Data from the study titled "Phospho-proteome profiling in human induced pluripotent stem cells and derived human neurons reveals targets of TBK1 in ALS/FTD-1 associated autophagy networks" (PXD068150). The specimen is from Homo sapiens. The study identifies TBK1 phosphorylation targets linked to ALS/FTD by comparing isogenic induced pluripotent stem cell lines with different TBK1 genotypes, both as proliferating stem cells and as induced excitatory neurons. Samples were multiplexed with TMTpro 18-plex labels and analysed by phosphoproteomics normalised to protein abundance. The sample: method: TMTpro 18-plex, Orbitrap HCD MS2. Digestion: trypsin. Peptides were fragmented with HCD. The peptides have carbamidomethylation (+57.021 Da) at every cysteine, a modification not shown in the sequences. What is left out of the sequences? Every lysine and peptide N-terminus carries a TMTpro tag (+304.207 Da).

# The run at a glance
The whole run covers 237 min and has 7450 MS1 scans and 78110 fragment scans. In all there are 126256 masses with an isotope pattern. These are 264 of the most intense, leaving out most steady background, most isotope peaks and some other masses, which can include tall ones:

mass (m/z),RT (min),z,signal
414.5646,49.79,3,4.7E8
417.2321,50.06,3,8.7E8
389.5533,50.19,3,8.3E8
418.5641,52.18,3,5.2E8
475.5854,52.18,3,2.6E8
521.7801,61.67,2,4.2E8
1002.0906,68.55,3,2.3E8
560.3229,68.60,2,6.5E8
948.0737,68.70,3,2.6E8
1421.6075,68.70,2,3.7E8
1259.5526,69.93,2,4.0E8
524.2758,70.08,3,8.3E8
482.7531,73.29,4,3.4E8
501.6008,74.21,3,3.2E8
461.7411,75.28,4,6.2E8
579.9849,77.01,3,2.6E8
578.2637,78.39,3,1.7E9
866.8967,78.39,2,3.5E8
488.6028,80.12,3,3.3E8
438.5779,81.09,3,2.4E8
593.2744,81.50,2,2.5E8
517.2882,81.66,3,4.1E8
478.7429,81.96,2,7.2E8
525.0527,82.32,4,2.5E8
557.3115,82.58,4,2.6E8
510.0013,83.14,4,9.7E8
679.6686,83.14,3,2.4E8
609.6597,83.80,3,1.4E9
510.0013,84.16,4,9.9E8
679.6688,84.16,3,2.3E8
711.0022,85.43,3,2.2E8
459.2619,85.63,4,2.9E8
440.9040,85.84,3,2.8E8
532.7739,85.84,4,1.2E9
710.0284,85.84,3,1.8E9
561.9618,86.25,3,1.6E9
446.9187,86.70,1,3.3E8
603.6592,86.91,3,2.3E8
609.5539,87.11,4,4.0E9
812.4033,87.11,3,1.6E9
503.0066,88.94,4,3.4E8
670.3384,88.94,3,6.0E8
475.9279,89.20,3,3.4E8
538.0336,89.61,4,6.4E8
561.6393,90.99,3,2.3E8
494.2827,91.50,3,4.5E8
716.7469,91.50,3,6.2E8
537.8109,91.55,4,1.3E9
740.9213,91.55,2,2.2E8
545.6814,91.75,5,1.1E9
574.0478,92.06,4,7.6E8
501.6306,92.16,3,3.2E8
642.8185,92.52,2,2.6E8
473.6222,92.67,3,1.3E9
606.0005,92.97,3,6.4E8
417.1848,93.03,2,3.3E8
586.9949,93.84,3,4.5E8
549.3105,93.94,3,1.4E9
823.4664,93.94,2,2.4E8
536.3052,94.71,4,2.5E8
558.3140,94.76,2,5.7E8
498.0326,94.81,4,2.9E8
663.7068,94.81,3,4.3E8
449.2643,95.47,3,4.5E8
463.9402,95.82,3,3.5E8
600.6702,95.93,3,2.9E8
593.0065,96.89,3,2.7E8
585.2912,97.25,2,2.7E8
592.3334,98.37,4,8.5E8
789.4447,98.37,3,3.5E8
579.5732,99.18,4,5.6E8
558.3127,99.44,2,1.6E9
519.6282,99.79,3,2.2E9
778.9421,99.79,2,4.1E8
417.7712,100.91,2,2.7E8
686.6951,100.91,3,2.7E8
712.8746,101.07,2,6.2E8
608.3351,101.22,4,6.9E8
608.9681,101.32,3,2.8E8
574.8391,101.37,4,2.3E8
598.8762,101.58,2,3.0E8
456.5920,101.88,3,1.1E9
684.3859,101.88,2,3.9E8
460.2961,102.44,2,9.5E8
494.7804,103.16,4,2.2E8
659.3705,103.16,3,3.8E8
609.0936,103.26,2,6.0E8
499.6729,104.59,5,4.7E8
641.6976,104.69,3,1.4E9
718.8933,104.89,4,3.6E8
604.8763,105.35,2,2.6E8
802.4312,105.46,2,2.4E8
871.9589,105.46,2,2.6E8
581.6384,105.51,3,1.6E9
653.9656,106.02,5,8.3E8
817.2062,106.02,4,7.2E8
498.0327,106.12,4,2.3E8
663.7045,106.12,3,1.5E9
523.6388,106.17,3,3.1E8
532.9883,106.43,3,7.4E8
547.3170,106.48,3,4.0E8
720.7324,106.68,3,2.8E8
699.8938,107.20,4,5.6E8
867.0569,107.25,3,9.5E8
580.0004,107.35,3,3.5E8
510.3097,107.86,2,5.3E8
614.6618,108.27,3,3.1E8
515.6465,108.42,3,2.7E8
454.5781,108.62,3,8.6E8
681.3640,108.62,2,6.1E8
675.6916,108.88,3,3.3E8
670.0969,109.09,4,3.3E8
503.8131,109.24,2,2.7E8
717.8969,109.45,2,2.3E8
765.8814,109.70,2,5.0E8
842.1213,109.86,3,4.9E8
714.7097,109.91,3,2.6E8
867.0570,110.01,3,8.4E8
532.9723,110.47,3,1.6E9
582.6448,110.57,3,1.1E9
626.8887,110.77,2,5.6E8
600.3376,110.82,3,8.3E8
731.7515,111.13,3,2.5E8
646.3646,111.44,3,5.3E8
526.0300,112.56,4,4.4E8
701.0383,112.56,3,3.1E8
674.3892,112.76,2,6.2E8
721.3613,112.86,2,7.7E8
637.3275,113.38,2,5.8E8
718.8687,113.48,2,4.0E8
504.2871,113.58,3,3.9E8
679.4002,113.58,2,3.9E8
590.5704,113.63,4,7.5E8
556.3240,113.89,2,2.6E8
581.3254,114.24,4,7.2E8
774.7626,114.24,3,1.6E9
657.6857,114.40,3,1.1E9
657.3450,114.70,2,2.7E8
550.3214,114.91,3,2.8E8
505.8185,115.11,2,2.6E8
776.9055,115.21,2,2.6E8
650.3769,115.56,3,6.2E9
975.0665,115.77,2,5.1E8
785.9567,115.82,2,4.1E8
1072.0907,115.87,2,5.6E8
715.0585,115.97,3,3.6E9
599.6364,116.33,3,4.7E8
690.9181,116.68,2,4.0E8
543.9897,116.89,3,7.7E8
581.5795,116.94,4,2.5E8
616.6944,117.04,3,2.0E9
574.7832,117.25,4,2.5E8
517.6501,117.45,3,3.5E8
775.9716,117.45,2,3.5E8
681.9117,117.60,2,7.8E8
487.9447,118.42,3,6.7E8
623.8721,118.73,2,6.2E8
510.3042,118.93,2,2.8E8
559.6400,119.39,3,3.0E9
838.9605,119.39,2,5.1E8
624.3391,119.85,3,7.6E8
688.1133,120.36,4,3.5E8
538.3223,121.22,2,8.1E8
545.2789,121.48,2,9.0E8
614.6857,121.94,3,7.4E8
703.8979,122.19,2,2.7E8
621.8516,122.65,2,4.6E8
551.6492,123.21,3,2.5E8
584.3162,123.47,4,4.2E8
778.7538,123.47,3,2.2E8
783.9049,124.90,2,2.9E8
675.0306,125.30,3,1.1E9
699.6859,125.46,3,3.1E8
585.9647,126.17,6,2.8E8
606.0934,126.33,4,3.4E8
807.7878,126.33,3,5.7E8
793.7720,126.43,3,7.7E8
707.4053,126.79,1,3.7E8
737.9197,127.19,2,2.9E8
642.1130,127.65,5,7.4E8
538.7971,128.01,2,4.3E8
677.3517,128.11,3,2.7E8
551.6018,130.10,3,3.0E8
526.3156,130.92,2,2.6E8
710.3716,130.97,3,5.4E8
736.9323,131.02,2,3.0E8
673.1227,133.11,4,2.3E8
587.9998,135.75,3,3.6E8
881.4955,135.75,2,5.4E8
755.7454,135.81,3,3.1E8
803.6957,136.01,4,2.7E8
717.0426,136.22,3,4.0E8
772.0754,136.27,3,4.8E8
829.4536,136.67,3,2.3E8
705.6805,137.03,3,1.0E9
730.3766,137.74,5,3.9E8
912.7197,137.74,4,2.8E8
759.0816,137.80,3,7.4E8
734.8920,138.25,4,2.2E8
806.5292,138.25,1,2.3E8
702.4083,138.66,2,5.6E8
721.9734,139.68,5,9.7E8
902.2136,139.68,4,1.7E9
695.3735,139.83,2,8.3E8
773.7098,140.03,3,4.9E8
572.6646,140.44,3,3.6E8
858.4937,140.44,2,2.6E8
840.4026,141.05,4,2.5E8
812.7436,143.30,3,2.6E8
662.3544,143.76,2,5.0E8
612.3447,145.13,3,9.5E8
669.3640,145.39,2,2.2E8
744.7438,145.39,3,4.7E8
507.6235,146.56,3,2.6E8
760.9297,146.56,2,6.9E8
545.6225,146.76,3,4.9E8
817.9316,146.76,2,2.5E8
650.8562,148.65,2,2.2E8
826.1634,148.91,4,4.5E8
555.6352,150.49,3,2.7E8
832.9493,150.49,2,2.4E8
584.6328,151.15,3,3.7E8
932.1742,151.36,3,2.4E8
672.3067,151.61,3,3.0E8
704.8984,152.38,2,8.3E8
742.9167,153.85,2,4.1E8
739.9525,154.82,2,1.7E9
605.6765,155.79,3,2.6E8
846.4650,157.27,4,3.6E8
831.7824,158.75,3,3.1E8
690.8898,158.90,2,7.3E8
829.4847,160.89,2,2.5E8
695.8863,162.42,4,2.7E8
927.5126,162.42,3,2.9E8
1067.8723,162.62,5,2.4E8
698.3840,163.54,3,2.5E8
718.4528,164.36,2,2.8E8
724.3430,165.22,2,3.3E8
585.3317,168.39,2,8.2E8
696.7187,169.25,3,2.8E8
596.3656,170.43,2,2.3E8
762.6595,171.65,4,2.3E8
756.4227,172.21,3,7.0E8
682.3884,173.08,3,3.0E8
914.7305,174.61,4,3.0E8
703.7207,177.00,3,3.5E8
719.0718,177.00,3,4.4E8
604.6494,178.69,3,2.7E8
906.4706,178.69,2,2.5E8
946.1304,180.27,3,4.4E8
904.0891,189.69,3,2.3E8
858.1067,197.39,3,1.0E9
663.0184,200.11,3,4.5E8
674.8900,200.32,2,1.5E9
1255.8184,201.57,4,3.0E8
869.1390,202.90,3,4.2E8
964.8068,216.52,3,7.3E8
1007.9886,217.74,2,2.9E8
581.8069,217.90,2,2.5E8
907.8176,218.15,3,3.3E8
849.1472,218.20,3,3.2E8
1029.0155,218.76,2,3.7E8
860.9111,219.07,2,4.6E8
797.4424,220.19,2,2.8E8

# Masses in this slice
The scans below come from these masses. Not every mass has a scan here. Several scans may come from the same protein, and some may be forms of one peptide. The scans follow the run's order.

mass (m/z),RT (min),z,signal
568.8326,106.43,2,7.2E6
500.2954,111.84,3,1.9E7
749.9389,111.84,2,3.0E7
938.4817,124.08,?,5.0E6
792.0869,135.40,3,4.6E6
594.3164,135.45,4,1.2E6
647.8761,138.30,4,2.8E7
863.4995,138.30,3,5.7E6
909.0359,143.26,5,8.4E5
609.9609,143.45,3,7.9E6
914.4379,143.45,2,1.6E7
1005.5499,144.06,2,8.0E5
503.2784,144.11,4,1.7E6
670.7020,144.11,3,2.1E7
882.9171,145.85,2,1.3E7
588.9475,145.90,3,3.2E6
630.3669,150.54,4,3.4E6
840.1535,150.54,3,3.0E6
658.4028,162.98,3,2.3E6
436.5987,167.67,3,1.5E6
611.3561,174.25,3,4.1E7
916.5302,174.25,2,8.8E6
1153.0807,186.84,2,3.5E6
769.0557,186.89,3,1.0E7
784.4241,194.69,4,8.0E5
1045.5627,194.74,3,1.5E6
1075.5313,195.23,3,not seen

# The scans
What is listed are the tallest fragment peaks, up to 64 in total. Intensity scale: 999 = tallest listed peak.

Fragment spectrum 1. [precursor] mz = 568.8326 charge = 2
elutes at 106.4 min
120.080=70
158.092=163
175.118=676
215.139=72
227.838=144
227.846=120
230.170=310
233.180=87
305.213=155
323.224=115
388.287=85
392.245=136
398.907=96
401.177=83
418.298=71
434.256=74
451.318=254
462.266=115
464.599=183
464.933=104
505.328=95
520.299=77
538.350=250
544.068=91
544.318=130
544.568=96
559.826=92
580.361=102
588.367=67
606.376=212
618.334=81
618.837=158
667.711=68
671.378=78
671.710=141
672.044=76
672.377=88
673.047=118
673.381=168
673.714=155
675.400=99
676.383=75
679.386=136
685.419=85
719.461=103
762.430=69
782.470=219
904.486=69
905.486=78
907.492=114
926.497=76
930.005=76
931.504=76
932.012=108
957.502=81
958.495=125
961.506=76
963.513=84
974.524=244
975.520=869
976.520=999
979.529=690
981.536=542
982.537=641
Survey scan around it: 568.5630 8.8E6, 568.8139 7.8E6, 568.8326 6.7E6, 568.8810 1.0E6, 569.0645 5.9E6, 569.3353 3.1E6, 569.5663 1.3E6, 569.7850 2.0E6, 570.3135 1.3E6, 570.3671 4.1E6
Matched peaks:
175.118 → y1 +R
462.266 → y4 +SLS
418.298 → b1 +L
675.400 → b3 +QE
762.430 → b4 +S
158.092 → y1-NH3
559.826 → prec-H2O(2+)
305.213 → cleaved tag
Matches:
1. LQESLSR (prob. 35%)
2. LQESISR (prob. 35%)
3. LEQTSVR (prob. 20%)

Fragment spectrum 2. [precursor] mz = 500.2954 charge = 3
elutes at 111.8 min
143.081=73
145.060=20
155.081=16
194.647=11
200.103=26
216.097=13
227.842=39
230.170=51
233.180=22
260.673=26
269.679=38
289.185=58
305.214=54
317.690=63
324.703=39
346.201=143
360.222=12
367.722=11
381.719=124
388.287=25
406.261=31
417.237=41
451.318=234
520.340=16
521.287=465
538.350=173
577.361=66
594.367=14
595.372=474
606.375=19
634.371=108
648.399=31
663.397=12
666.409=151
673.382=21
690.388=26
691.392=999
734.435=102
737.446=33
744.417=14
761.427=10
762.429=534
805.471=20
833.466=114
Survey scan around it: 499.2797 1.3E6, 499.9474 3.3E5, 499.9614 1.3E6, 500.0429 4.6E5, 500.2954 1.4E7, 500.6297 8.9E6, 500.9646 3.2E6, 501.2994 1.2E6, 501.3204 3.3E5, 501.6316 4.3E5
Matched peaks:
451.318 → y1 +K
538.350 → y2 +S
269.679 → y2(2+)
595.372 → y3 +G
666.409 → y4 +A
737.446 → y5 +A
406.261 → b1 +T
521.287 → b2 +D
634.371 → b3 +L
691.392 → b4 +G
762.429 → b5 +A
833.466 → b6 +A
520.340 → y2-H2O
260.673 → y2-H2O(2+)
577.361 → y3-H2O
289.185 → y3-H2O(2+)
648.399 → y4-H2O
324.703 → y4-H2O(2+)
360.222 → y5-H2O(2+)
673.382 → b4-H2O
744.417 → b5-H2O
606.375 → a3
663.397 → a4
734.435 → a5
805.471 → a6
143.081 → internal AA
145.060 → internal GS
200.103 → internal GAA
216.097 → internal AGS
305.214 → cleaved tag
Matches:
1. TDLGAAAGSK (prob. 99%)

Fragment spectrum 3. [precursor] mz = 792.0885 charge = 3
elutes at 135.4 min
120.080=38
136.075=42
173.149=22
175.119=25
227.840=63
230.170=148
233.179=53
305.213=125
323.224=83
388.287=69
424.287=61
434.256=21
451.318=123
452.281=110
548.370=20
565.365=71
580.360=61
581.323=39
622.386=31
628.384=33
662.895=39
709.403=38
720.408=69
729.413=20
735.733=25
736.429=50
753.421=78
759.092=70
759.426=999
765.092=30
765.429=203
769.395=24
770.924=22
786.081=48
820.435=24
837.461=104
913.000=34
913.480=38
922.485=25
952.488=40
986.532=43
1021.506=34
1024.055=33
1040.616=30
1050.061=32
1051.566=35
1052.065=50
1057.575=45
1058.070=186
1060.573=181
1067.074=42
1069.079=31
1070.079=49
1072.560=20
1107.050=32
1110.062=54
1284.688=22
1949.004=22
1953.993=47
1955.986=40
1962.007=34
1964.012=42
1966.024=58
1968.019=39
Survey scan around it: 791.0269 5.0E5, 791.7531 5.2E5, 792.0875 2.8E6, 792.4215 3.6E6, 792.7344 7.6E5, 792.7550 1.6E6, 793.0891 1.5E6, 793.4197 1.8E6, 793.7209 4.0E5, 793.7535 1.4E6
Matched peaks:
451.318 → y1 +K
580.360 → y2 +E
709.403 → y3 +E
837.461 → y4 +Q
952.488 → y5 +D
452.281 → b1 +F
565.365 → b2 +L
622.386 → b3 +G
736.429 → b4 +N
628.384 → b6(2+) +SK
769.395 → b8(2+) +S[Phospho]D
820.435 → y4-NH3
1021.506 → y6-H3PO4
770.924 → y8-H3PO4(2+)
913.000 → y11-H3PO4(2+)
662.895 → b7-H3PO4(2+)
720.408 → b8-H3PO4(2+)
913.480 → b11-H3PO4(2+)
424.287 → a1
759.426 → prec-H3PO4(3+)
786.081 → prec-H2O(3+)
120.080 → imm(F)
305.213 → cleaved tag
Matches:
1. FLGNSKS[Phospho]DQEEK (prob. 95%)

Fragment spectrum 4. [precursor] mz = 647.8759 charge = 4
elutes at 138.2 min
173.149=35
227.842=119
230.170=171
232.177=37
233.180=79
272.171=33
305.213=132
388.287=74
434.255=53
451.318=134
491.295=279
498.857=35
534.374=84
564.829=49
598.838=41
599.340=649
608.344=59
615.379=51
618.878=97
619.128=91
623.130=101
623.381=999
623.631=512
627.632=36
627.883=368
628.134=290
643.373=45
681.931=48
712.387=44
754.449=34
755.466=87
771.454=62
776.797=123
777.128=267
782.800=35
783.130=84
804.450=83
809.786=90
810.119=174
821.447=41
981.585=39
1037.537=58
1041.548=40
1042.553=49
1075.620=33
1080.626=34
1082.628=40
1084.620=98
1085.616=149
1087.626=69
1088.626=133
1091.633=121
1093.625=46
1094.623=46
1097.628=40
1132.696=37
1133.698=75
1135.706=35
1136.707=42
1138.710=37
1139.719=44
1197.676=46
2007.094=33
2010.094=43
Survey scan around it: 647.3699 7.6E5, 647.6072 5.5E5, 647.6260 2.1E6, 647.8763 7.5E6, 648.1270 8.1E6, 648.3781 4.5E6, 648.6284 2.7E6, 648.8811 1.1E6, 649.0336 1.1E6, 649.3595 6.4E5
Matched peaks:
451.318 → y1 +K
498.857 → y3(2+) +LK
534.374 → y4(2+) +A
804.450 → y8(2+)
434.255 → b1 +E
981.585 → b3 +KD
491.295 → b3(2+)
564.829 → b4(2+) +F
681.931 → y7-H3PO4(2+)
755.466 → y8-H3PO4(2+)
1197.676 → b5-H3PO4
599.340 → b5-H3PO4(2+)
712.387 → b7-H3PO4(2+)
623.381 → prec-H3PO4(4+)
643.373 → prec-H2O(4+)
305.213 → cleaved tag
623.631 → prec-H3PO4(4+)+i
Matches:
1. EKDFS[Phospho]PEALKK (prob. 99%)

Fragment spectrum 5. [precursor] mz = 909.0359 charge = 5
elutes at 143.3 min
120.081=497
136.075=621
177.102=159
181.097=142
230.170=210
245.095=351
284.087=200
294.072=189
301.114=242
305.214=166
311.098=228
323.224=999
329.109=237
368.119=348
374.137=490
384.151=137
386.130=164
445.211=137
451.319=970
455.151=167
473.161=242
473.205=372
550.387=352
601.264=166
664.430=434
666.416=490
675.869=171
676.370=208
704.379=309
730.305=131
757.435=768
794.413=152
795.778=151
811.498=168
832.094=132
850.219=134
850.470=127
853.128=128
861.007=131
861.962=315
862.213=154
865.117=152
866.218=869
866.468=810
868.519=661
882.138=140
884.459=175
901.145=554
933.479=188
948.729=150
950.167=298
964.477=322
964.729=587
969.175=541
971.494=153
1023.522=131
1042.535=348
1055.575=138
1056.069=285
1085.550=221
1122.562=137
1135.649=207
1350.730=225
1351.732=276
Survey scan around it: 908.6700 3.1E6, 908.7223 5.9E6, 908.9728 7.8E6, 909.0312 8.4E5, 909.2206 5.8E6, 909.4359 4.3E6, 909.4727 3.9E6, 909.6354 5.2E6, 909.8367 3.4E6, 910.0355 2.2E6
Matched peaks: none made
Matches: no reliable match

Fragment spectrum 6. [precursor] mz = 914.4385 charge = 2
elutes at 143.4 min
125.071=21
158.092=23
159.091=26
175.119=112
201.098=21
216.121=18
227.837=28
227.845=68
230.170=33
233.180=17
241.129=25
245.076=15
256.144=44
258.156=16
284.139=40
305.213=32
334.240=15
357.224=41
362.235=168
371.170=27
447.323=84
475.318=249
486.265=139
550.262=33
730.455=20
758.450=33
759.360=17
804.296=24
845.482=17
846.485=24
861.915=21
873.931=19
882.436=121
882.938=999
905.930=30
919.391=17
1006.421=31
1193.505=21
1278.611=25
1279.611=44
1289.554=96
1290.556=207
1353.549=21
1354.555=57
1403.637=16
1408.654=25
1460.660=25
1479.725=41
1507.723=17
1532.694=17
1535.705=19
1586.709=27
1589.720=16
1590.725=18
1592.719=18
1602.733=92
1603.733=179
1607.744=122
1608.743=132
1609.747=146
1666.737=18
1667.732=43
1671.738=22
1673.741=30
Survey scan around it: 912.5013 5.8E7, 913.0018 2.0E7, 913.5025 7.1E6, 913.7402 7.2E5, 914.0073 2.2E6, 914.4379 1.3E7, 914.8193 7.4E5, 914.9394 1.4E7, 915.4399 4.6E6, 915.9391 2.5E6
Matched peaks:
175.119 → y1 +R
550.262 → y4 +EVM[Oxidation]
1353.549 → y11
362.235 → b1 +G
475.318 → b2 +L
758.450 → b4 +PW
845.482 → b5 +S
1278.611 → b9
158.092 → y1-NH3
258.156 → y2-CH4SO
357.224 → y3-CH4SO
486.265 → y4-CH4SO
759.360 → y7-CH4SO
919.391 → y8-CH4SO
1006.421 → y9-CH4SO
1289.554 → y11-CH4SO
334.240 → a1
447.323 → a2
730.455 → a4
882.436 → prec-CH4SO(2+)
905.930 → prec-NH3(2+)
371.170 → internal PWS
159.091 → imm(W)
305.213 → cleaved tag
Matches:
1. GLPWSCSADEVM[Oxidation]R (prob. 99%)

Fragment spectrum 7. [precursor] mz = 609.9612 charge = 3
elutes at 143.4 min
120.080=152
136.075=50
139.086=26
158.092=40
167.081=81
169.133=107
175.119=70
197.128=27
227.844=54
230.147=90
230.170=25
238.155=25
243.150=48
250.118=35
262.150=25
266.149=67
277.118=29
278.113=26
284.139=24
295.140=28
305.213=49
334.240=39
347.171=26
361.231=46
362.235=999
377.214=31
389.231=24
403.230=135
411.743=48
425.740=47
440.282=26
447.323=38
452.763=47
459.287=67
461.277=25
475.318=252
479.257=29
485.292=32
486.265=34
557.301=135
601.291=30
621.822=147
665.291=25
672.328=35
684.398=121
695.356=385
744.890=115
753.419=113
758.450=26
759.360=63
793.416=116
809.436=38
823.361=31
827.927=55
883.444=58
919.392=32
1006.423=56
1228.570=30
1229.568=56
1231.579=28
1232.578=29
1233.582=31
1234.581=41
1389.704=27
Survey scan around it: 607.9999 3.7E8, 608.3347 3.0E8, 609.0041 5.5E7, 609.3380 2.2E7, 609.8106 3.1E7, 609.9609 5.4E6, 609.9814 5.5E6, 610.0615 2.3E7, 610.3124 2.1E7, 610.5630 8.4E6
The same neutral mass as scan 6, in a different charge state and at about the same time. Recurring here: scan 6's b1, b2, b4 and y1.
Matched peaks:
175.119 → y1 +R
665.291 → y5
823.361 → y7 +SA
362.235 → b1 +G
475.318 → b2 +L
758.450 → b4 +PW
158.092 → y1-NH3
486.265 → y4-CH4SO
601.291 → y5-CH4SO
672.328 → y6-CH4SO
759.360 → y7-CH4SO
919.392 → y8-CH4SO
1006.423 → y9-CH4SO
334.240 → a1
447.323 → a2
305.213 → cleaved tag
Matches:
1. GLPWSCSADEVM[Oxidation]R (prob. 99%)

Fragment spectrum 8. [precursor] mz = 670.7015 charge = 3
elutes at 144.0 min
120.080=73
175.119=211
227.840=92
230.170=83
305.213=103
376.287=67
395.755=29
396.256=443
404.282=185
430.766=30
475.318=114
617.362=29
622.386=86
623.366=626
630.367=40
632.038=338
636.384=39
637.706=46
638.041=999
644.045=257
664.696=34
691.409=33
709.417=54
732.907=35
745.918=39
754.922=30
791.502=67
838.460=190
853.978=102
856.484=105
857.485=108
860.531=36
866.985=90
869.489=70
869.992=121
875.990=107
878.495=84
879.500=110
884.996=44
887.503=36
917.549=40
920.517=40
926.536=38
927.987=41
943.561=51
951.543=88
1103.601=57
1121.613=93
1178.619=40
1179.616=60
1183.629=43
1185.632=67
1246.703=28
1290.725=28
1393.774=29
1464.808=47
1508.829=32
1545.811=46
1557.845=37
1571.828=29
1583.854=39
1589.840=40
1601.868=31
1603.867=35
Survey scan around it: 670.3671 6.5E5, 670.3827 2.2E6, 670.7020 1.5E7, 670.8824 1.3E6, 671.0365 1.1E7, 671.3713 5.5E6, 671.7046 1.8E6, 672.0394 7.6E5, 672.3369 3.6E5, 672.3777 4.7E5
Matched peaks:
175.119 → y1 +R
791.502 → y4 +PSK
396.256 → y4(2+)
404.282 → b1 +V
475.318 → b2 +A
622.386 → b3 +F
709.417 → b4 +S
838.460 → b5 +E
951.543 → b6 +I
860.531 → y5-H3PO4
430.766 → y5-H3PO4(2+)
1290.725 → y9-H3PO4
1508.829 → y11-H3PO4
754.922 → y11-H3PO4(2+)
691.409 → b4-H2O
1121.613 → b8-H3PO4
376.287 → a1
638.041 → prec-H3PO4(3+)
664.696 → prec-H2O(3+)
120.080 → imm(F)
305.213 → cleaved tag
Matches:
1. VAFSEITS[Phospho]PSKR (prob. 99%)

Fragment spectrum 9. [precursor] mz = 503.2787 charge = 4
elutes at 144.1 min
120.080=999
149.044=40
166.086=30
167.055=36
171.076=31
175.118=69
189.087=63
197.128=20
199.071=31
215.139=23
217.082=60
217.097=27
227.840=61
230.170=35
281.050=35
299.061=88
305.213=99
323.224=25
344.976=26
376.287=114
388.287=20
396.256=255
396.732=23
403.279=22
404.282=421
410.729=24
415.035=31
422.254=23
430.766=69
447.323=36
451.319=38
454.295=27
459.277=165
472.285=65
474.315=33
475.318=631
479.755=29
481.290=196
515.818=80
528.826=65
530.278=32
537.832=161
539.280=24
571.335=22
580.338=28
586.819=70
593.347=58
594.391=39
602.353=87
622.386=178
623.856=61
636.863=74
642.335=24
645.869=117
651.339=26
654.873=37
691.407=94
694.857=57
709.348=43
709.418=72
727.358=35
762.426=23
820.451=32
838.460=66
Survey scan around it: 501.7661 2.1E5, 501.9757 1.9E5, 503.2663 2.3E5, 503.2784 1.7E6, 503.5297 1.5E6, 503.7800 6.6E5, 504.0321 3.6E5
The same neutral mass as scan 8, at another charge and at about the same time. The peaks in common include scan 8's b1, b2, b3, b4, b5, y1 and y4(2+).
Matched peaks:
175.118 → y1 +R
396.256 → y4(2+) +PSK
479.755 → y5(2+) +S[Phospho]
530.278 → y6(2+) +T
586.819 → y7(2+) +I
651.339 → y8(2+) +E
694.857 → y9(2+) +S
404.282 → b1 +V
475.318 → b2 +A
622.386 → b3 +F
709.418 → b4 +S
838.460 → b5 +E
430.766 → y5-H3PO4(2+)
481.290 → y6-H3PO4(2+)
537.832 → y7-H3PO4(2+)
602.353 → y8-H3PO4(2+)
642.335 → y8-H2O(2+)
645.869 → y9-H3PO4(2+)
691.407 → b4-H2O
820.451 → b5-H2O
376.287 → a1
447.323 → a2
594.391 → a3
189.087 → internal SE-CO
197.128 → internal IT-H2O
199.071 → internal SE-H2O
215.139 → internal IT
217.082 → internal SE
120.080 → imm(F)
305.213 → cleaved tag
Matches:
1. VAFSEITS[Phospho]PSKR (prob. 99%)

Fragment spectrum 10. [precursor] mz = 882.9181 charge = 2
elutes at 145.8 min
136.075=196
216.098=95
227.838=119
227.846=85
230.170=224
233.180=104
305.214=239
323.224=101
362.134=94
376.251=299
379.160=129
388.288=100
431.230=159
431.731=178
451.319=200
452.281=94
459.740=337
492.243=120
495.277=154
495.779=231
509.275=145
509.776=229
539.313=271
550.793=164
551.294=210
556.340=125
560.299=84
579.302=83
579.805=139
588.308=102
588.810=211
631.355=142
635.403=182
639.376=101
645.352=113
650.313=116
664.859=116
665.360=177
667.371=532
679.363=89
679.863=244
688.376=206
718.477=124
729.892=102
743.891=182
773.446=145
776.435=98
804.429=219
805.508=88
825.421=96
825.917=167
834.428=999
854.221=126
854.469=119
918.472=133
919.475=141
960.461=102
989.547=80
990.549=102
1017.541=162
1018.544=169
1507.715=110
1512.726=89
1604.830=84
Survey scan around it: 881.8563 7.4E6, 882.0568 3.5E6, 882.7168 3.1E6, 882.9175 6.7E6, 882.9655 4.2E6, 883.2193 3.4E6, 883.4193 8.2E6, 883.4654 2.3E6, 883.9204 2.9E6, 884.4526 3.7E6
Matched peaks:
376.251 → b1 +A
539.313 → b2 +Y
667.371 → b3 +Q
804.429 → b4 +H
918.472 → b6 +GG
459.740 → b6(2+)
1017.541 → b7 +V
509.275 → b7(2+)
588.308 → b9(2+) +TG
379.160 → y3-H3PO4
492.243 → y4-H3PO4
650.313 → y6-H3PO4
550.793 → b8-H2O(2+)
579.302 → b9-H2O(2+)
679.363 → b11-H3PO4(2+)
639.376 → a3
776.435 → a4
989.547 → a7
136.075 → imm(Y)
305.214 → cleaved tag
551.294 → b8-H2O(2+)+i
919.475 → b6+i
1018.544 → b7+i
Matches:
1. AYQHGGVTGLS[Phospho]QY (prob. 85%)
2. AYQHGGVT[Phospho]GLSQY (prob. 10%)
The peaks do not settle the modification site.

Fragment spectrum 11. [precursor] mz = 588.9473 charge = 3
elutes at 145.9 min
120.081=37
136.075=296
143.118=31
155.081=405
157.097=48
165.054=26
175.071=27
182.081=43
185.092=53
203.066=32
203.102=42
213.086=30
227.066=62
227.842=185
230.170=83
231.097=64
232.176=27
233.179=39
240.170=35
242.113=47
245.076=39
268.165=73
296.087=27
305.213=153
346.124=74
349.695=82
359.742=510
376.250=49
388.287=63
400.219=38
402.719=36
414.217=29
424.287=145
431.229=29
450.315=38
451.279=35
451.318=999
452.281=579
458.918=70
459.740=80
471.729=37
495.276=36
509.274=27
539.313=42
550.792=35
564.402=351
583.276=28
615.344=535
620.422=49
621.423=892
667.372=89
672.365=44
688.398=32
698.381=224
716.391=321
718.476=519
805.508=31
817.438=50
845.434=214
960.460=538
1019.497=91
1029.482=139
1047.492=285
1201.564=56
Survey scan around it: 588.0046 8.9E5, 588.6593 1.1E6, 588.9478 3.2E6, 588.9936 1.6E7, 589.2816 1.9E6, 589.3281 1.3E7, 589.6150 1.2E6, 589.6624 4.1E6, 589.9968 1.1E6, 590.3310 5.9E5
The same neutral mass as scan 10, at another charge and at about the same time. The peaks in common include that scan's b1, b2, b3, b6(2+) and b7(2+).
Matched peaks:
182.081 → y1 +Y
376.250 → b1 +A
539.313 → b2 +Y
667.372 → b3 +Q
402.719 → b4(2+) +H
431.229 → b5(2+) +G
459.740 → b6(2+) +G
509.274 → b7(2+) +V
550.792 → b8-H2O(2+)
583.276 → prec-NH3(3+)
136.075 → imm(Y)
305.213 → cleaved tag
Matches:
1. AYQHGGVTGLS[Phospho]QY (prob. 60%)
2. AYQHGGVT[Phospho]GLSQY (prob. 25%)
The peaks do not settle the modification site.
Another precursor seems to contribute: FYTEDSPGLK (3+, m/z 588.99): y1 451.318, y2 564.402, b2 615.344, y3 621.423, b3 716.391, y4 718.476, y5 805.508, b4 845.434, b5 960.460, b6 1047.492, b8 1201.564

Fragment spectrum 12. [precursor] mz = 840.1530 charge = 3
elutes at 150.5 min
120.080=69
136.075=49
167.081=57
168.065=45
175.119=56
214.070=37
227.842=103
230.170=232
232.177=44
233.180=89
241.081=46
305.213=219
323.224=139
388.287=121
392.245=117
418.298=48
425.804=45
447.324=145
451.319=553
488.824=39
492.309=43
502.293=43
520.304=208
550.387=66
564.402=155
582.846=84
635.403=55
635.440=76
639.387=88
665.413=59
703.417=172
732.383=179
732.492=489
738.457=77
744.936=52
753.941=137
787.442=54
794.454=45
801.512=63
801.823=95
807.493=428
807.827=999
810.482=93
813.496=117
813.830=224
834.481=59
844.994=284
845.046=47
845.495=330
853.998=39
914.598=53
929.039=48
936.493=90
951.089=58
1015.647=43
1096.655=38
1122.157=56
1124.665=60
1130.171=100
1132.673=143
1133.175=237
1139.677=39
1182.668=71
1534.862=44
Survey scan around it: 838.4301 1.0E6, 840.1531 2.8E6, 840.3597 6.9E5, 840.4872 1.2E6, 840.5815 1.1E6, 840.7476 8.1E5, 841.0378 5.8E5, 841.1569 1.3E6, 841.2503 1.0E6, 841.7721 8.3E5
Matched peaks:
451.319 → y1 +K
564.402 → y2 +L
635.440 → y3 +A
732.492 → y4 +P
392.245 → b1 +S
520.304 → b2 +Q
732.383 → b4 +PD
582.846 → b5(2+) +K
639.387 → b6(2+) +L
703.417 → b7(2+) +Q
753.941 → b8(2+) +T
810.482 → b9(2+) +L
801.512 → y5-H3PO4
914.598 → y6-H3PO4
1015.647 → y7-H3PO4
845.046 → y10-H3PO4(2+)
951.089 → y12-H3PO4(2+)
502.293 → b2-H2O
744.936 → b8-H2O(2+)
844.994 → b10-H3PO4(2+)
929.039 → b12-H3PO4(2+)
492.309 → a2
807.493 → prec-H3PO4(3+)
834.481 → prec-NH3(3+)
305.213 → cleaved tag
807.827 → prec-H3PO4(3+)+i
845.495 → b10-H3PO4(2+)+i
Matches:
1. SQPDKLQTLS[Phospho]PALK (prob. 99%)

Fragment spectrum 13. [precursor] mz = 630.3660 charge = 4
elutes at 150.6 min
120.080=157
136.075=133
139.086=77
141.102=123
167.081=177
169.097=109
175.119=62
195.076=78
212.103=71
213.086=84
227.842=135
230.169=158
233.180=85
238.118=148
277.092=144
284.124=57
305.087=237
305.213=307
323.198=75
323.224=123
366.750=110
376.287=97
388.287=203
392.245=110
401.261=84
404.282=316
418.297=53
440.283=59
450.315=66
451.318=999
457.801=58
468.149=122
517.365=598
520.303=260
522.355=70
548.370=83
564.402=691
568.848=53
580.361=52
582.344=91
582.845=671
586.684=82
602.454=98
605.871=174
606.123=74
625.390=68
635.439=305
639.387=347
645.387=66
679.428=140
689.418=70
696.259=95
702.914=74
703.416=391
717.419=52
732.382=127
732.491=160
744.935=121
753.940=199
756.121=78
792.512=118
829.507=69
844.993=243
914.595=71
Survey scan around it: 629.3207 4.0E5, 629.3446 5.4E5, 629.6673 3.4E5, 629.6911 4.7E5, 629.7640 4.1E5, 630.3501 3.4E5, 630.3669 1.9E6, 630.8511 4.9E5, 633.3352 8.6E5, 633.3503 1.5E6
Same neutral mass as scan 12, at another charge and at about the same time. The peaks in common include that scan's b5(2+), b6(2+), b7(2+), b8(2+), y1, y2, y3 and y4.
Matched peaks:
451.318 → y1 +K
564.402 → y2 +L
635.439 → y3 +A
732.491 → y4 +P
366.750 → y4(2+)
392.245 → b1 +S
520.303 → b2 +Q
732.382 → b4 +PD
582.845 → b5(2+) +K
639.387 → b6(2+) +L
703.416 → b7(2+) +Q
753.940 → b8(2+) +T
401.261 → y5-H3PO4(2+)
914.595 → y6-H3PO4
457.801 → y6-H3PO4(2+)
744.935 → b8-H2O(2+)
844.993 → b10-H3PO4(2+)
605.871 → prec-H3PO4(4+)
141.102 → internal PA-CO
169.097 → internal PA
213.086 → internal PD
645.387 → internal PDK
305.213 → cleaved tag
606.123 → prec-H3PO4(4+)+i
Matches:
1. SQPDKLQTLS[Phospho]PALK (prob. 99%)

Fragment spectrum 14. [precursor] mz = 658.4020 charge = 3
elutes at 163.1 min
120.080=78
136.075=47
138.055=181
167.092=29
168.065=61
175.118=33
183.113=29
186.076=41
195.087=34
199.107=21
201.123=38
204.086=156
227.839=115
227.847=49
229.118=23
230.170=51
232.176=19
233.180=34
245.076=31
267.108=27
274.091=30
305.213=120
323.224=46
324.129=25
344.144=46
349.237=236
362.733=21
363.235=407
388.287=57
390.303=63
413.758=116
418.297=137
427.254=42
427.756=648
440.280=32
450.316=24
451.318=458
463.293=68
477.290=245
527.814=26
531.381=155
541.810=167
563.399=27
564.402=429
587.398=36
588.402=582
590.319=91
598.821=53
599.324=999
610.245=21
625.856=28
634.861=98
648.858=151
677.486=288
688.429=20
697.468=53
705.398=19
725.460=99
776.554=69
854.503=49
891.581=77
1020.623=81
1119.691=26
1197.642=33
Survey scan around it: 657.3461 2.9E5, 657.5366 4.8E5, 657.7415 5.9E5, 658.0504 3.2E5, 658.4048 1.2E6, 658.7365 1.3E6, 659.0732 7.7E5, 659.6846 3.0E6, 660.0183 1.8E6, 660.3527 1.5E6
Matched peaks:
451.318 → y1 +K
564.402 → y2 +I
677.486 → y3 +I
776.554 → y4 +V
891.581 → y5 +D
1020.623 → y6 +E
1119.691 → y7 +V
418.297 → b1 +L
531.381 → b2 +L
588.402 → b3 +G
725.460 → b4 +H
363.235 → b4(2+)
854.503 → b5 +E
427.756 → b5(2+)
477.290 → b6(2+) +V
541.810 → b7(2+) +E
1197.642 → b8 +D
599.324 → b8(2+)
648.858 → b9(2+) +V
705.398 → b10(2+) +I
590.319 → b8-H2O(2+)
390.303 → a1
697.468 → a4
167.092 → internal GH-CO
195.087 → internal GH
201.123 → internal EV-CO
229.118 → internal EV
245.076 → internal ED
267.108 → internal HE
324.129 → internal GHE
344.144 → internal VED
305.213 → cleaved tag
Matches:
1. LLGHEVEDVIIK (prob. 99%)

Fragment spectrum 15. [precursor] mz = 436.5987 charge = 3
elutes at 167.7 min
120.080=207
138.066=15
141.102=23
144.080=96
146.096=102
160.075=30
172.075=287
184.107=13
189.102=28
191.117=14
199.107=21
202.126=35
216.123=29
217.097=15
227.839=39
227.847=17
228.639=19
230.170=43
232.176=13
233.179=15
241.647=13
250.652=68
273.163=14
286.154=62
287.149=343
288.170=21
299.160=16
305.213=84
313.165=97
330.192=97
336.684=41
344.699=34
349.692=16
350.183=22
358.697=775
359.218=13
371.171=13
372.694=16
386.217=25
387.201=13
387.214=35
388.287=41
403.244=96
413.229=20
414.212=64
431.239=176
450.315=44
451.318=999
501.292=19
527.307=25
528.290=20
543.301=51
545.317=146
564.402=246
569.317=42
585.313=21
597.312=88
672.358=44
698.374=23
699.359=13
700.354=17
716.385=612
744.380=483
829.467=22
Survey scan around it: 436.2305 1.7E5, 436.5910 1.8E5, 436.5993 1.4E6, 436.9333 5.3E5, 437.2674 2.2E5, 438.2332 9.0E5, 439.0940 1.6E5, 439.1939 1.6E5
Matched peaks: none made
Matches: unassigned

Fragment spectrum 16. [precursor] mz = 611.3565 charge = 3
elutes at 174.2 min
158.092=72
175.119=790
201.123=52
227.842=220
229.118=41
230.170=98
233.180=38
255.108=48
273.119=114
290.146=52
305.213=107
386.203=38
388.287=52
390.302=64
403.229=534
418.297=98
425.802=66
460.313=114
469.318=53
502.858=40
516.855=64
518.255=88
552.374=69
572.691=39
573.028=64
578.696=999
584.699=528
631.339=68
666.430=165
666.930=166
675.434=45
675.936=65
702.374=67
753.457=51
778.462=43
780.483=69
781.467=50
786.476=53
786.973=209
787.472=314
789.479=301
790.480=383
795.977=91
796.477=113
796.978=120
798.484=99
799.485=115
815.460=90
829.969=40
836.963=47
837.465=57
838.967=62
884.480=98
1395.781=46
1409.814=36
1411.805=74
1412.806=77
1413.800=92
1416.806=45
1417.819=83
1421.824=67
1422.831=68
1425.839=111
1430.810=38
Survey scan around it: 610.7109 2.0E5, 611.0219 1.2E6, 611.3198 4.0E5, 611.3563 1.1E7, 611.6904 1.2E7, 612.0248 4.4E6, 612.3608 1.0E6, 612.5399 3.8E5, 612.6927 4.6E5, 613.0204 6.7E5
Matched peaks:
175.119 → y1 +R
290.146 → y2 +D
403.229 → y3 +I
518.255 → y4 +D
631.339 → y5 +L
702.374 → y6 +A
815.460 → y7 +L
418.297 → b1 +L
425.802 → b2(2+) +K
158.092 → y1-NH3
273.119 → y2-NH3
386.203 → y3-NH3
884.480 → y8-H3PO4
460.313 → b3-H3PO4(2+)
516.855 → b4-H3PO4(2+)
552.374 → b5-H3PO4(2+)
1411.805 → b7-H2O
1412.806 → b7-NH3
666.430 → b7-H3PO4(2+)
780.483 → b9-H3PO4(2+)
390.302 → a1
578.696 → prec-H3PO4(3+)
201.123 → internal LD-CO
229.118 → internal LD
305.213 → cleaved tag
666.930 → b7-H3PO4(2+)+i
1413.800 → b7-NH3+i
Matches:
1. LKS[Phospho]LALDIDR (prob. 99%)

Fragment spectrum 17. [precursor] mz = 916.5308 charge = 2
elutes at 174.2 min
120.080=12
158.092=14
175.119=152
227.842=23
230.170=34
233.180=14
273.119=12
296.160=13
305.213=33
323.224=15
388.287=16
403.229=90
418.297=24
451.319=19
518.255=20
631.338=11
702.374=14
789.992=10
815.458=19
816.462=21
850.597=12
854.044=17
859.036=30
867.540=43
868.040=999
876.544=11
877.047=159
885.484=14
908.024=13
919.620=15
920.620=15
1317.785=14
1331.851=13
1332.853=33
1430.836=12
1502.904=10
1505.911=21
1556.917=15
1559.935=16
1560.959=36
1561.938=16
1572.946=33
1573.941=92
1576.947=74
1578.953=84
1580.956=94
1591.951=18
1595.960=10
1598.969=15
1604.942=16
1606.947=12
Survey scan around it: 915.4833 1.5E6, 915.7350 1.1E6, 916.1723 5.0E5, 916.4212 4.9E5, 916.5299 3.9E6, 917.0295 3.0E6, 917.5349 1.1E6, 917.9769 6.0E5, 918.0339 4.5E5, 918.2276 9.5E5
The same neutral mass as scan 16, in a different charge state and at about the same time. The peaks in common include scan 16's b1, y1, y3, y4, y5, y6 and y7.
Matched peaks:
175.119 → y1 +R
403.229 → y3 +ID
518.255 → y4 +D
631.338 → y5 +L
702.374 → y6 +A
815.458 → y7 +L
418.297 → b1 +L
850.597 → b2 +K
158.092 → y1-NH3
273.119 → y2-NH3
919.620 → b3-H3PO4
1331.851 → b7-H3PO4
867.540 → prec-H3PO4(2+)
305.213 → cleaved tag
920.620 → b3-H3PO4+i
Matches:
1. LKS[Phospho]LALDIDR (prob. 99%)

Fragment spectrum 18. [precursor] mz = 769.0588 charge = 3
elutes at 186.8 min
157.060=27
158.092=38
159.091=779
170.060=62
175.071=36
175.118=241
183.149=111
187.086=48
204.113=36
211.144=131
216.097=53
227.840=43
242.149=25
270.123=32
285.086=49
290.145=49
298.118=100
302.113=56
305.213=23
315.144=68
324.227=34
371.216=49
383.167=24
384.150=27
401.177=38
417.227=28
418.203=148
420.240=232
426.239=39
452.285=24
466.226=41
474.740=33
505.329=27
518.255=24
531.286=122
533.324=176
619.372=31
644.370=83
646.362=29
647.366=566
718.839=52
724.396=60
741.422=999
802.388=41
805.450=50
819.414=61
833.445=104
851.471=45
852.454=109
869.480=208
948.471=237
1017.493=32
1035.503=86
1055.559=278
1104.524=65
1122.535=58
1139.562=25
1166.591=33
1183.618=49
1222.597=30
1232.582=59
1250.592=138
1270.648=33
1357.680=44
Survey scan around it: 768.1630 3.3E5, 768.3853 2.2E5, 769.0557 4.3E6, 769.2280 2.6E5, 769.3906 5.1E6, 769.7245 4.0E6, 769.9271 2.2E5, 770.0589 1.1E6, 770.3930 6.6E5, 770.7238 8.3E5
Matched peaks:
175.118 → y1 +R
290.145 → y2 +D
418.203 → y3 +Q
531.286 → y4 +I
644.370 → y5 +L
741.422 → y6 +P
371.216 → y6(2+)
869.480 → y7 +Q
1055.559 → y8 +W
1183.618 → y9 +Q
1270.648 → y10 +S
1357.680 → y11 +S
420.240 → b1 +D
533.324 → b2 +I
647.366 → b3 +N
833.445 → b4 +W
948.471 → b5 +D
1035.503 → b6 +S
1122.535 → b7 +S
1250.592 → b8 +Q
158.092 → y1-NH3
401.177 → y3-NH3
724.396 → y6-NH3
851.471 → y7-H2O
852.454 → y7-NH3
426.239 → y7-H2O(2+)
1166.591 → y9-NH3
1017.493 → b6-H2O
1104.524 → b7-H2O
1232.582 → b8-H2O
505.329 → a2
619.372 → a3
805.450 → a4
1222.597 → a8
157.060 → internal SS-H2O
175.071 → internal SS
183.149 → internal PL-CO
211.144 → internal PL
216.097 → internal SQ
242.149 → internal IQ
302.113 → internal WD
315.144 → internal QW
324.227 → internal PLI
452.285 → internal QPLI
159.091 → imm(W)
305.213 → cleaved tag
Matches:
1. DINWDSSQWQPLIQDR (prob. 99%)

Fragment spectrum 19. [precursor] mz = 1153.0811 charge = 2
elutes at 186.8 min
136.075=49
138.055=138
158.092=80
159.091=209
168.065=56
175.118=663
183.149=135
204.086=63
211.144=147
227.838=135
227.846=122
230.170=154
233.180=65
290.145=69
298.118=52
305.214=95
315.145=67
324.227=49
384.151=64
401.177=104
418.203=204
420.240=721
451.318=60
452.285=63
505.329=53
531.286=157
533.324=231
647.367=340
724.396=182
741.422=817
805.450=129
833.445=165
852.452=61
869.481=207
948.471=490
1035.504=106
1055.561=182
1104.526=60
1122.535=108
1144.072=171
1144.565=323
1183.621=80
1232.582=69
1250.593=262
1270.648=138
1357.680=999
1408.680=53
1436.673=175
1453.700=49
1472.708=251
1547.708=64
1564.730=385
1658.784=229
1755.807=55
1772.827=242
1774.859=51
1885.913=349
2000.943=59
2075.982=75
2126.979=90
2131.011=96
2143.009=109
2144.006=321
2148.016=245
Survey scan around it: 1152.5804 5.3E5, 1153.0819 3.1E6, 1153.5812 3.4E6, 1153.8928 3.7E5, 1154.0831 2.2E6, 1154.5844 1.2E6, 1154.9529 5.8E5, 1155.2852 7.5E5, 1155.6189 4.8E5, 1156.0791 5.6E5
Same neutral mass as scan 18, at another charge and at about the same time. Shared peaks include scan 18's y3, y4, y6, y7, y8, y9, y10 and y11.
Matched peaks:
175.118 → y1 +R
290.145 → y2 +D
418.203 → y3 +Q
531.286 → y4 +I
741.422 → y6 +PL
869.481 → y7 +Q
1055.561 → y8 +W
1183.621 → y9 +Q
1270.648 → y10 +S
1357.680 → y11 +S
1472.708 → y12 +D
1658.784 → y13 +W
1772.827 → y14 +N
1885.913 → y15 +I
420.240 → b1 +D
533.324 → b2 +I
647.367 → b3 +N
833.445 → b4 +W
948.471 → b5 +D
1035.504 → b6 +S
1122.535 → b7 +S
1250.593 → b8 +Q
1436.673 → b9 +W
1564.730 → b10 +Q
1774.859 → b12 +PL
158.092 → y1-NH3
401.177 → y3-NH3
724.396 → y6-NH3
852.452 → y7-NH3
1755.807 → y14-NH3
1104.526 → b7-H2O
1232.582 → b8-H2O
1547.708 → b10-NH3
505.329 → a2
805.450 → a4
1408.680 → a9
1144.072 → prec-H2O(2+)
1144.565 → prec-NH3(2+)
183.149 → internal PL-CO
211.144 → internal PL
315.145 → internal QW
324.227 → internal PLI
452.285 → internal QPLI
159.091 → imm(W)
305.214 → cleaved tag
Matches:
1. DINWDSSQWQPLIQDR (prob. 99%)

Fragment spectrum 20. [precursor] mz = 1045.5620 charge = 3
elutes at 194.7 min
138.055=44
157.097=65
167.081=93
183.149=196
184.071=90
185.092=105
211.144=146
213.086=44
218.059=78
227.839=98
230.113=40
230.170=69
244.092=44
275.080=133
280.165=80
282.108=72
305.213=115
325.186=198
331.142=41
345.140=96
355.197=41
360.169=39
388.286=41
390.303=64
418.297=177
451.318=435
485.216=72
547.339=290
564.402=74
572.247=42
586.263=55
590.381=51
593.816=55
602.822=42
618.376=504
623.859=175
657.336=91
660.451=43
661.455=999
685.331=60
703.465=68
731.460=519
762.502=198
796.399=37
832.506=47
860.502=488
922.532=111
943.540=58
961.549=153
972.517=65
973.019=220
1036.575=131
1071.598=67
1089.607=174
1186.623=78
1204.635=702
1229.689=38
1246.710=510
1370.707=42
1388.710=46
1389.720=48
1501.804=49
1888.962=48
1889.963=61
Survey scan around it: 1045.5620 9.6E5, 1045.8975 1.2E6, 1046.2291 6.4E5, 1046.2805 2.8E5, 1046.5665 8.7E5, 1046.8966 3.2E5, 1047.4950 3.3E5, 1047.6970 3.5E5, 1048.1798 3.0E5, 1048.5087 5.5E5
Matched peaks:
451.318 → y1 +K
564.402 → y2 +I
661.455 → y3 +P
762.502 → y4 +T
922.532 → y5 +C
1036.575 → y6 +N
1246.710 → y8 +PL
623.859 → y8(2+)
418.297 → b1 +L
547.339 → b2 +E
618.376 → b3 +A
731.460 → b4 +I
860.502 → b5 +E
961.549 → b6 +T
1089.607 → b7 +Q
1204.635 → b8 +D
1388.710 → b10 +PS
1501.804 → b11 +L
1888.962 → b15
1229.689 → y8-NH3
943.540 → b6-H2O
1071.598 → b7-H2O
1186.623 → b8-H2O
1370.707 → b10-H2O
390.303 → a1
590.381 → a3
703.465 → a4
832.506 → a5
157.097 → internal PS-CO
167.081 → internal PS-H2O
183.149 → internal LP-CO
185.092 → internal PS
211.144 → internal LP
213.086 → internal DP
218.059 → internal GC
230.113 → internal TQ
244.092 → internal QD
275.080 → internal NC
325.186 → internal PLN
331.142 → internal LGC
345.140 → internal TQD
355.197 → internal PSLG
485.216 → internal PLNC
572.247 → internal PSLGCG
586.263 → internal PLNCT
305.213 → cleaved tag
1389.720 → b10+i
1889.963 → b15+i
Matches:
1. LEAIETQDPSLGCGLPLNCTPIK (prob. 99%)

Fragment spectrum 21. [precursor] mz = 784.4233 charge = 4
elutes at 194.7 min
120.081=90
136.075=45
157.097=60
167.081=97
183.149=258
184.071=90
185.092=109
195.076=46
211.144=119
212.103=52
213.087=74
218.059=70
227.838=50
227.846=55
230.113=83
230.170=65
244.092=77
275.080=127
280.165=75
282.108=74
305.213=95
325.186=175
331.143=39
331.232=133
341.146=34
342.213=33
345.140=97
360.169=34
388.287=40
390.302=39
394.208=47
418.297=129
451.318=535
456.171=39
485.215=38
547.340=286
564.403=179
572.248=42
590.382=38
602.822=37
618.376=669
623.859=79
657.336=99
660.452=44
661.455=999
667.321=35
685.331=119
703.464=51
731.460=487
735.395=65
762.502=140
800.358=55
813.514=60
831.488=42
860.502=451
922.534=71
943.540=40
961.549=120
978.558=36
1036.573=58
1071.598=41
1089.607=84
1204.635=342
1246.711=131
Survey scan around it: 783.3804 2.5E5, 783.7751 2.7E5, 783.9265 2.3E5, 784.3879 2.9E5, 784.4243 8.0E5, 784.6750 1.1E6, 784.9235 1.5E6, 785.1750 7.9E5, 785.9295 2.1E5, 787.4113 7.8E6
Same neutral mass as scan 20, in a different charge state and at about the same time. The peaks in common include scan 20's y1, y2, y3, y4, y5, y6, y8 and y8(2+).
Matched peaks:
451.318 → y1 +K
564.403 → y2 +I
661.455 → y3 +P
331.232 → y3(2+)
762.502 → y4 +T
922.534 → y5 +C
1036.573 → y6 +N
1246.711 → y8 +PL
623.859 → y8(2+)
418.297 → b1 +L
547.340 → b2 +E
618.376 → b3 +A
731.460 → b4 +I
860.502 → b5 +E
961.549 → b6 +T
1089.607 → b7 +Q
1204.635 → b8 +D
943.540 → b6-H2O
1071.598 → b7-H2O
390.302 → a1
590.382 → a3
703.464 → a4
157.097 → internal PS-CO
167.081 → internal PS-H2O
183.149 → internal LP-CO
185.092 → internal PS
211.144 → internal LP
212.103 → internal TQ-H2O
213.087 → internal DP
218.059 → internal GC
230.113 → internal TQ
244.092 → internal QD
275.080 → internal NC
325.186 → internal PLN
331.143 → internal LGC
341.146 → internal QDP
345.140 → internal TQD
485.215 → internal PLNC
572.248 → internal PSLGCG
305.213 → cleaved tag
Matches:
1. LEAIETQDPSLGCGLPLNCTPIK (prob. 99%)

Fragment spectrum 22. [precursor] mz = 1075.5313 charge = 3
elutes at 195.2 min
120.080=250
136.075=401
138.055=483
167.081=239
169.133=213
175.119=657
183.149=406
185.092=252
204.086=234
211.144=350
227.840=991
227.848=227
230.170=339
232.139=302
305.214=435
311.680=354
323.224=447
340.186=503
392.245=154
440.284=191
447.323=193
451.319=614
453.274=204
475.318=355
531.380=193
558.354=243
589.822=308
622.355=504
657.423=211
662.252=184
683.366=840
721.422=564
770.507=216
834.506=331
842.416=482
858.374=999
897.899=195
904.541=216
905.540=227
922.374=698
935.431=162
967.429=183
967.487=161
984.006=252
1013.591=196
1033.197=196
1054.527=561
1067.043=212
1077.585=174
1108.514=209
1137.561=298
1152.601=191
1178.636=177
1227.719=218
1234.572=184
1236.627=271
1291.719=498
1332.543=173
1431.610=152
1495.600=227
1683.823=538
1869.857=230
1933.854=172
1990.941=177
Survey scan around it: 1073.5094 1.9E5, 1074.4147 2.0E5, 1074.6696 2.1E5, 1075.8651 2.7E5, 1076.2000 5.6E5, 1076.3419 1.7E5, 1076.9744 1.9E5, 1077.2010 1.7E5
Matched peaks:
175.119 → y1 +R
922.374 → y7
1332.543 → y10 +CHL
1495.600 → y11 +Y
1933.854 → y15
967.429 → y15(2+)
475.318 → b2 +GI
622.355 → b3 +M[Oxidation]
721.422 → b4 +V
834.506 → b5 +L
905.540 → b6 +A
1077.585 → b8 +GD
1178.636 → b9 +T
1291.719 → b10 +L
662.252 → y5-CH4SO
858.374 → y7-CH4SO
1108.514 → y9-CH4SO
1431.610 → y11-CH4SO
1869.857 → y15-CH4SO
935.431 → y15-CH4SO(2+)
558.354 → b3-CH4SO
657.423 → b4-CH4SO
770.507 → b5-CH4SO
1013.591 → b8-CH4SO
1227.719 → b10-CH4SO
447.323 → a2
340.186 → internal PIE
136.075 → imm(Y)
305.214 → cleaved tag
Matches:
1. GIM[Oxidation]VLAGDTLPIEVYCHLPVM[Oxidation]CEDR (prob. 99%)

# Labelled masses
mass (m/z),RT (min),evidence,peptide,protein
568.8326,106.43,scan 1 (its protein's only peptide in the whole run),LQESLSR (only a guess),"USP25 (or a close relative), if the peptide is right (rests on one peptide)"
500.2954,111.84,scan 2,TDLGAAAGSK,NHP2
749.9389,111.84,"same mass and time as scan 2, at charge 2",TDLGAAAGSK,NHP2
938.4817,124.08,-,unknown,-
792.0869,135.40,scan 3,FLGNSKS[Phospho]DQEEK,ORC1
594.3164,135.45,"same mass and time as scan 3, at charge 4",FLGNSKS[Phospho]DQEEK,ORC1
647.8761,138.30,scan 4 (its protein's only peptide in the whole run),EKDFS[Phospho]PEALKK,EIF3H (rests on one peptide)
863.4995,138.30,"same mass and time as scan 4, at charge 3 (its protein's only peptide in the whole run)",EKDFS[Phospho]PEALKK,EIF3H (rests on one peptide)
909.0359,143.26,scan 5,unknown,-
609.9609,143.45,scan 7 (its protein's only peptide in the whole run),GLPWSCSADEVM[Oxidation]R,HNRNPH2 (rests on one peptide)
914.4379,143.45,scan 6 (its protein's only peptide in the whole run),GLPWSCSADEVM[Oxidation]R,HNRNPH2 (rests on one peptide)
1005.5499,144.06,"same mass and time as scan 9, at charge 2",VAFSEITS[Phospho]PSKR,ORC1
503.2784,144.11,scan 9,VAFSEITS[Phospho]PSKR,ORC1
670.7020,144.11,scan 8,VAFSEITS[Phospho]PSKR,ORC1
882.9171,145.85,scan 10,AYQHGGVTGLS[Phospho]QY (site uncertain),UPF1
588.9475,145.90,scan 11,AYQHGGVTGLS[Phospho]QY (site uncertain),UPF1
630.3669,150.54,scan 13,SQPDKLQTLS[Phospho]PALK,ORC1
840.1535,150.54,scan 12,SQPDKLQTLS[Phospho]PALK,ORC1
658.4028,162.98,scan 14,LLGHEVEDVIIK,UPF1
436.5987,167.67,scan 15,unknown,-
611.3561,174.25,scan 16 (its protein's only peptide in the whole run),LKS[Phospho]LALDIDR,BET1L (rests on one peptide)
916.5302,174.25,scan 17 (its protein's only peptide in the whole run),LKS[Phospho]LALDIDR,BET1L (rests on one peptide)
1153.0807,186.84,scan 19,DINWDSSQWQPLIQDR,UPF1
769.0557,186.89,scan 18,DINWDSSQWQPLIQDR,UPF1
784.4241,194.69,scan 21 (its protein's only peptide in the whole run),LEAIETQDPSLGCGLPLNCTPIK,ASF1B (rests on one peptide)
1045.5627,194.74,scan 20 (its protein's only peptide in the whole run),LEAIETQDPSLGCGLPLNCTPIK,ASF1B (rests on one peptide)
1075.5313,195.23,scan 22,GIM[Oxidation]VLAGDTLPIEVYCHLPVM[Oxidation]CEDR,NHP2

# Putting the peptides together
- Scans 2 and 22: 2 peptides of H/ACA ribonucleoprotein complex subunit 2 (NHP2, Q9NX24). These scans cover residues 77-101 and 112-121 of its 153 residues.
- Scans 3, 8, 9, 12 and 13: 3 peptides of Origin recognition complex subunit 1 (ORC1, Q13415). These scans cover residues 266-291 and 397-408 of its 861 residues.
- Scans 10, 11, 14, 18 and 19: 3 peptides of Regulator of nonsense transcripts 1 (UPF1, Q92900). These scans cover residues 221-236, 456-467 and 1117-1129 of its 1129 residues.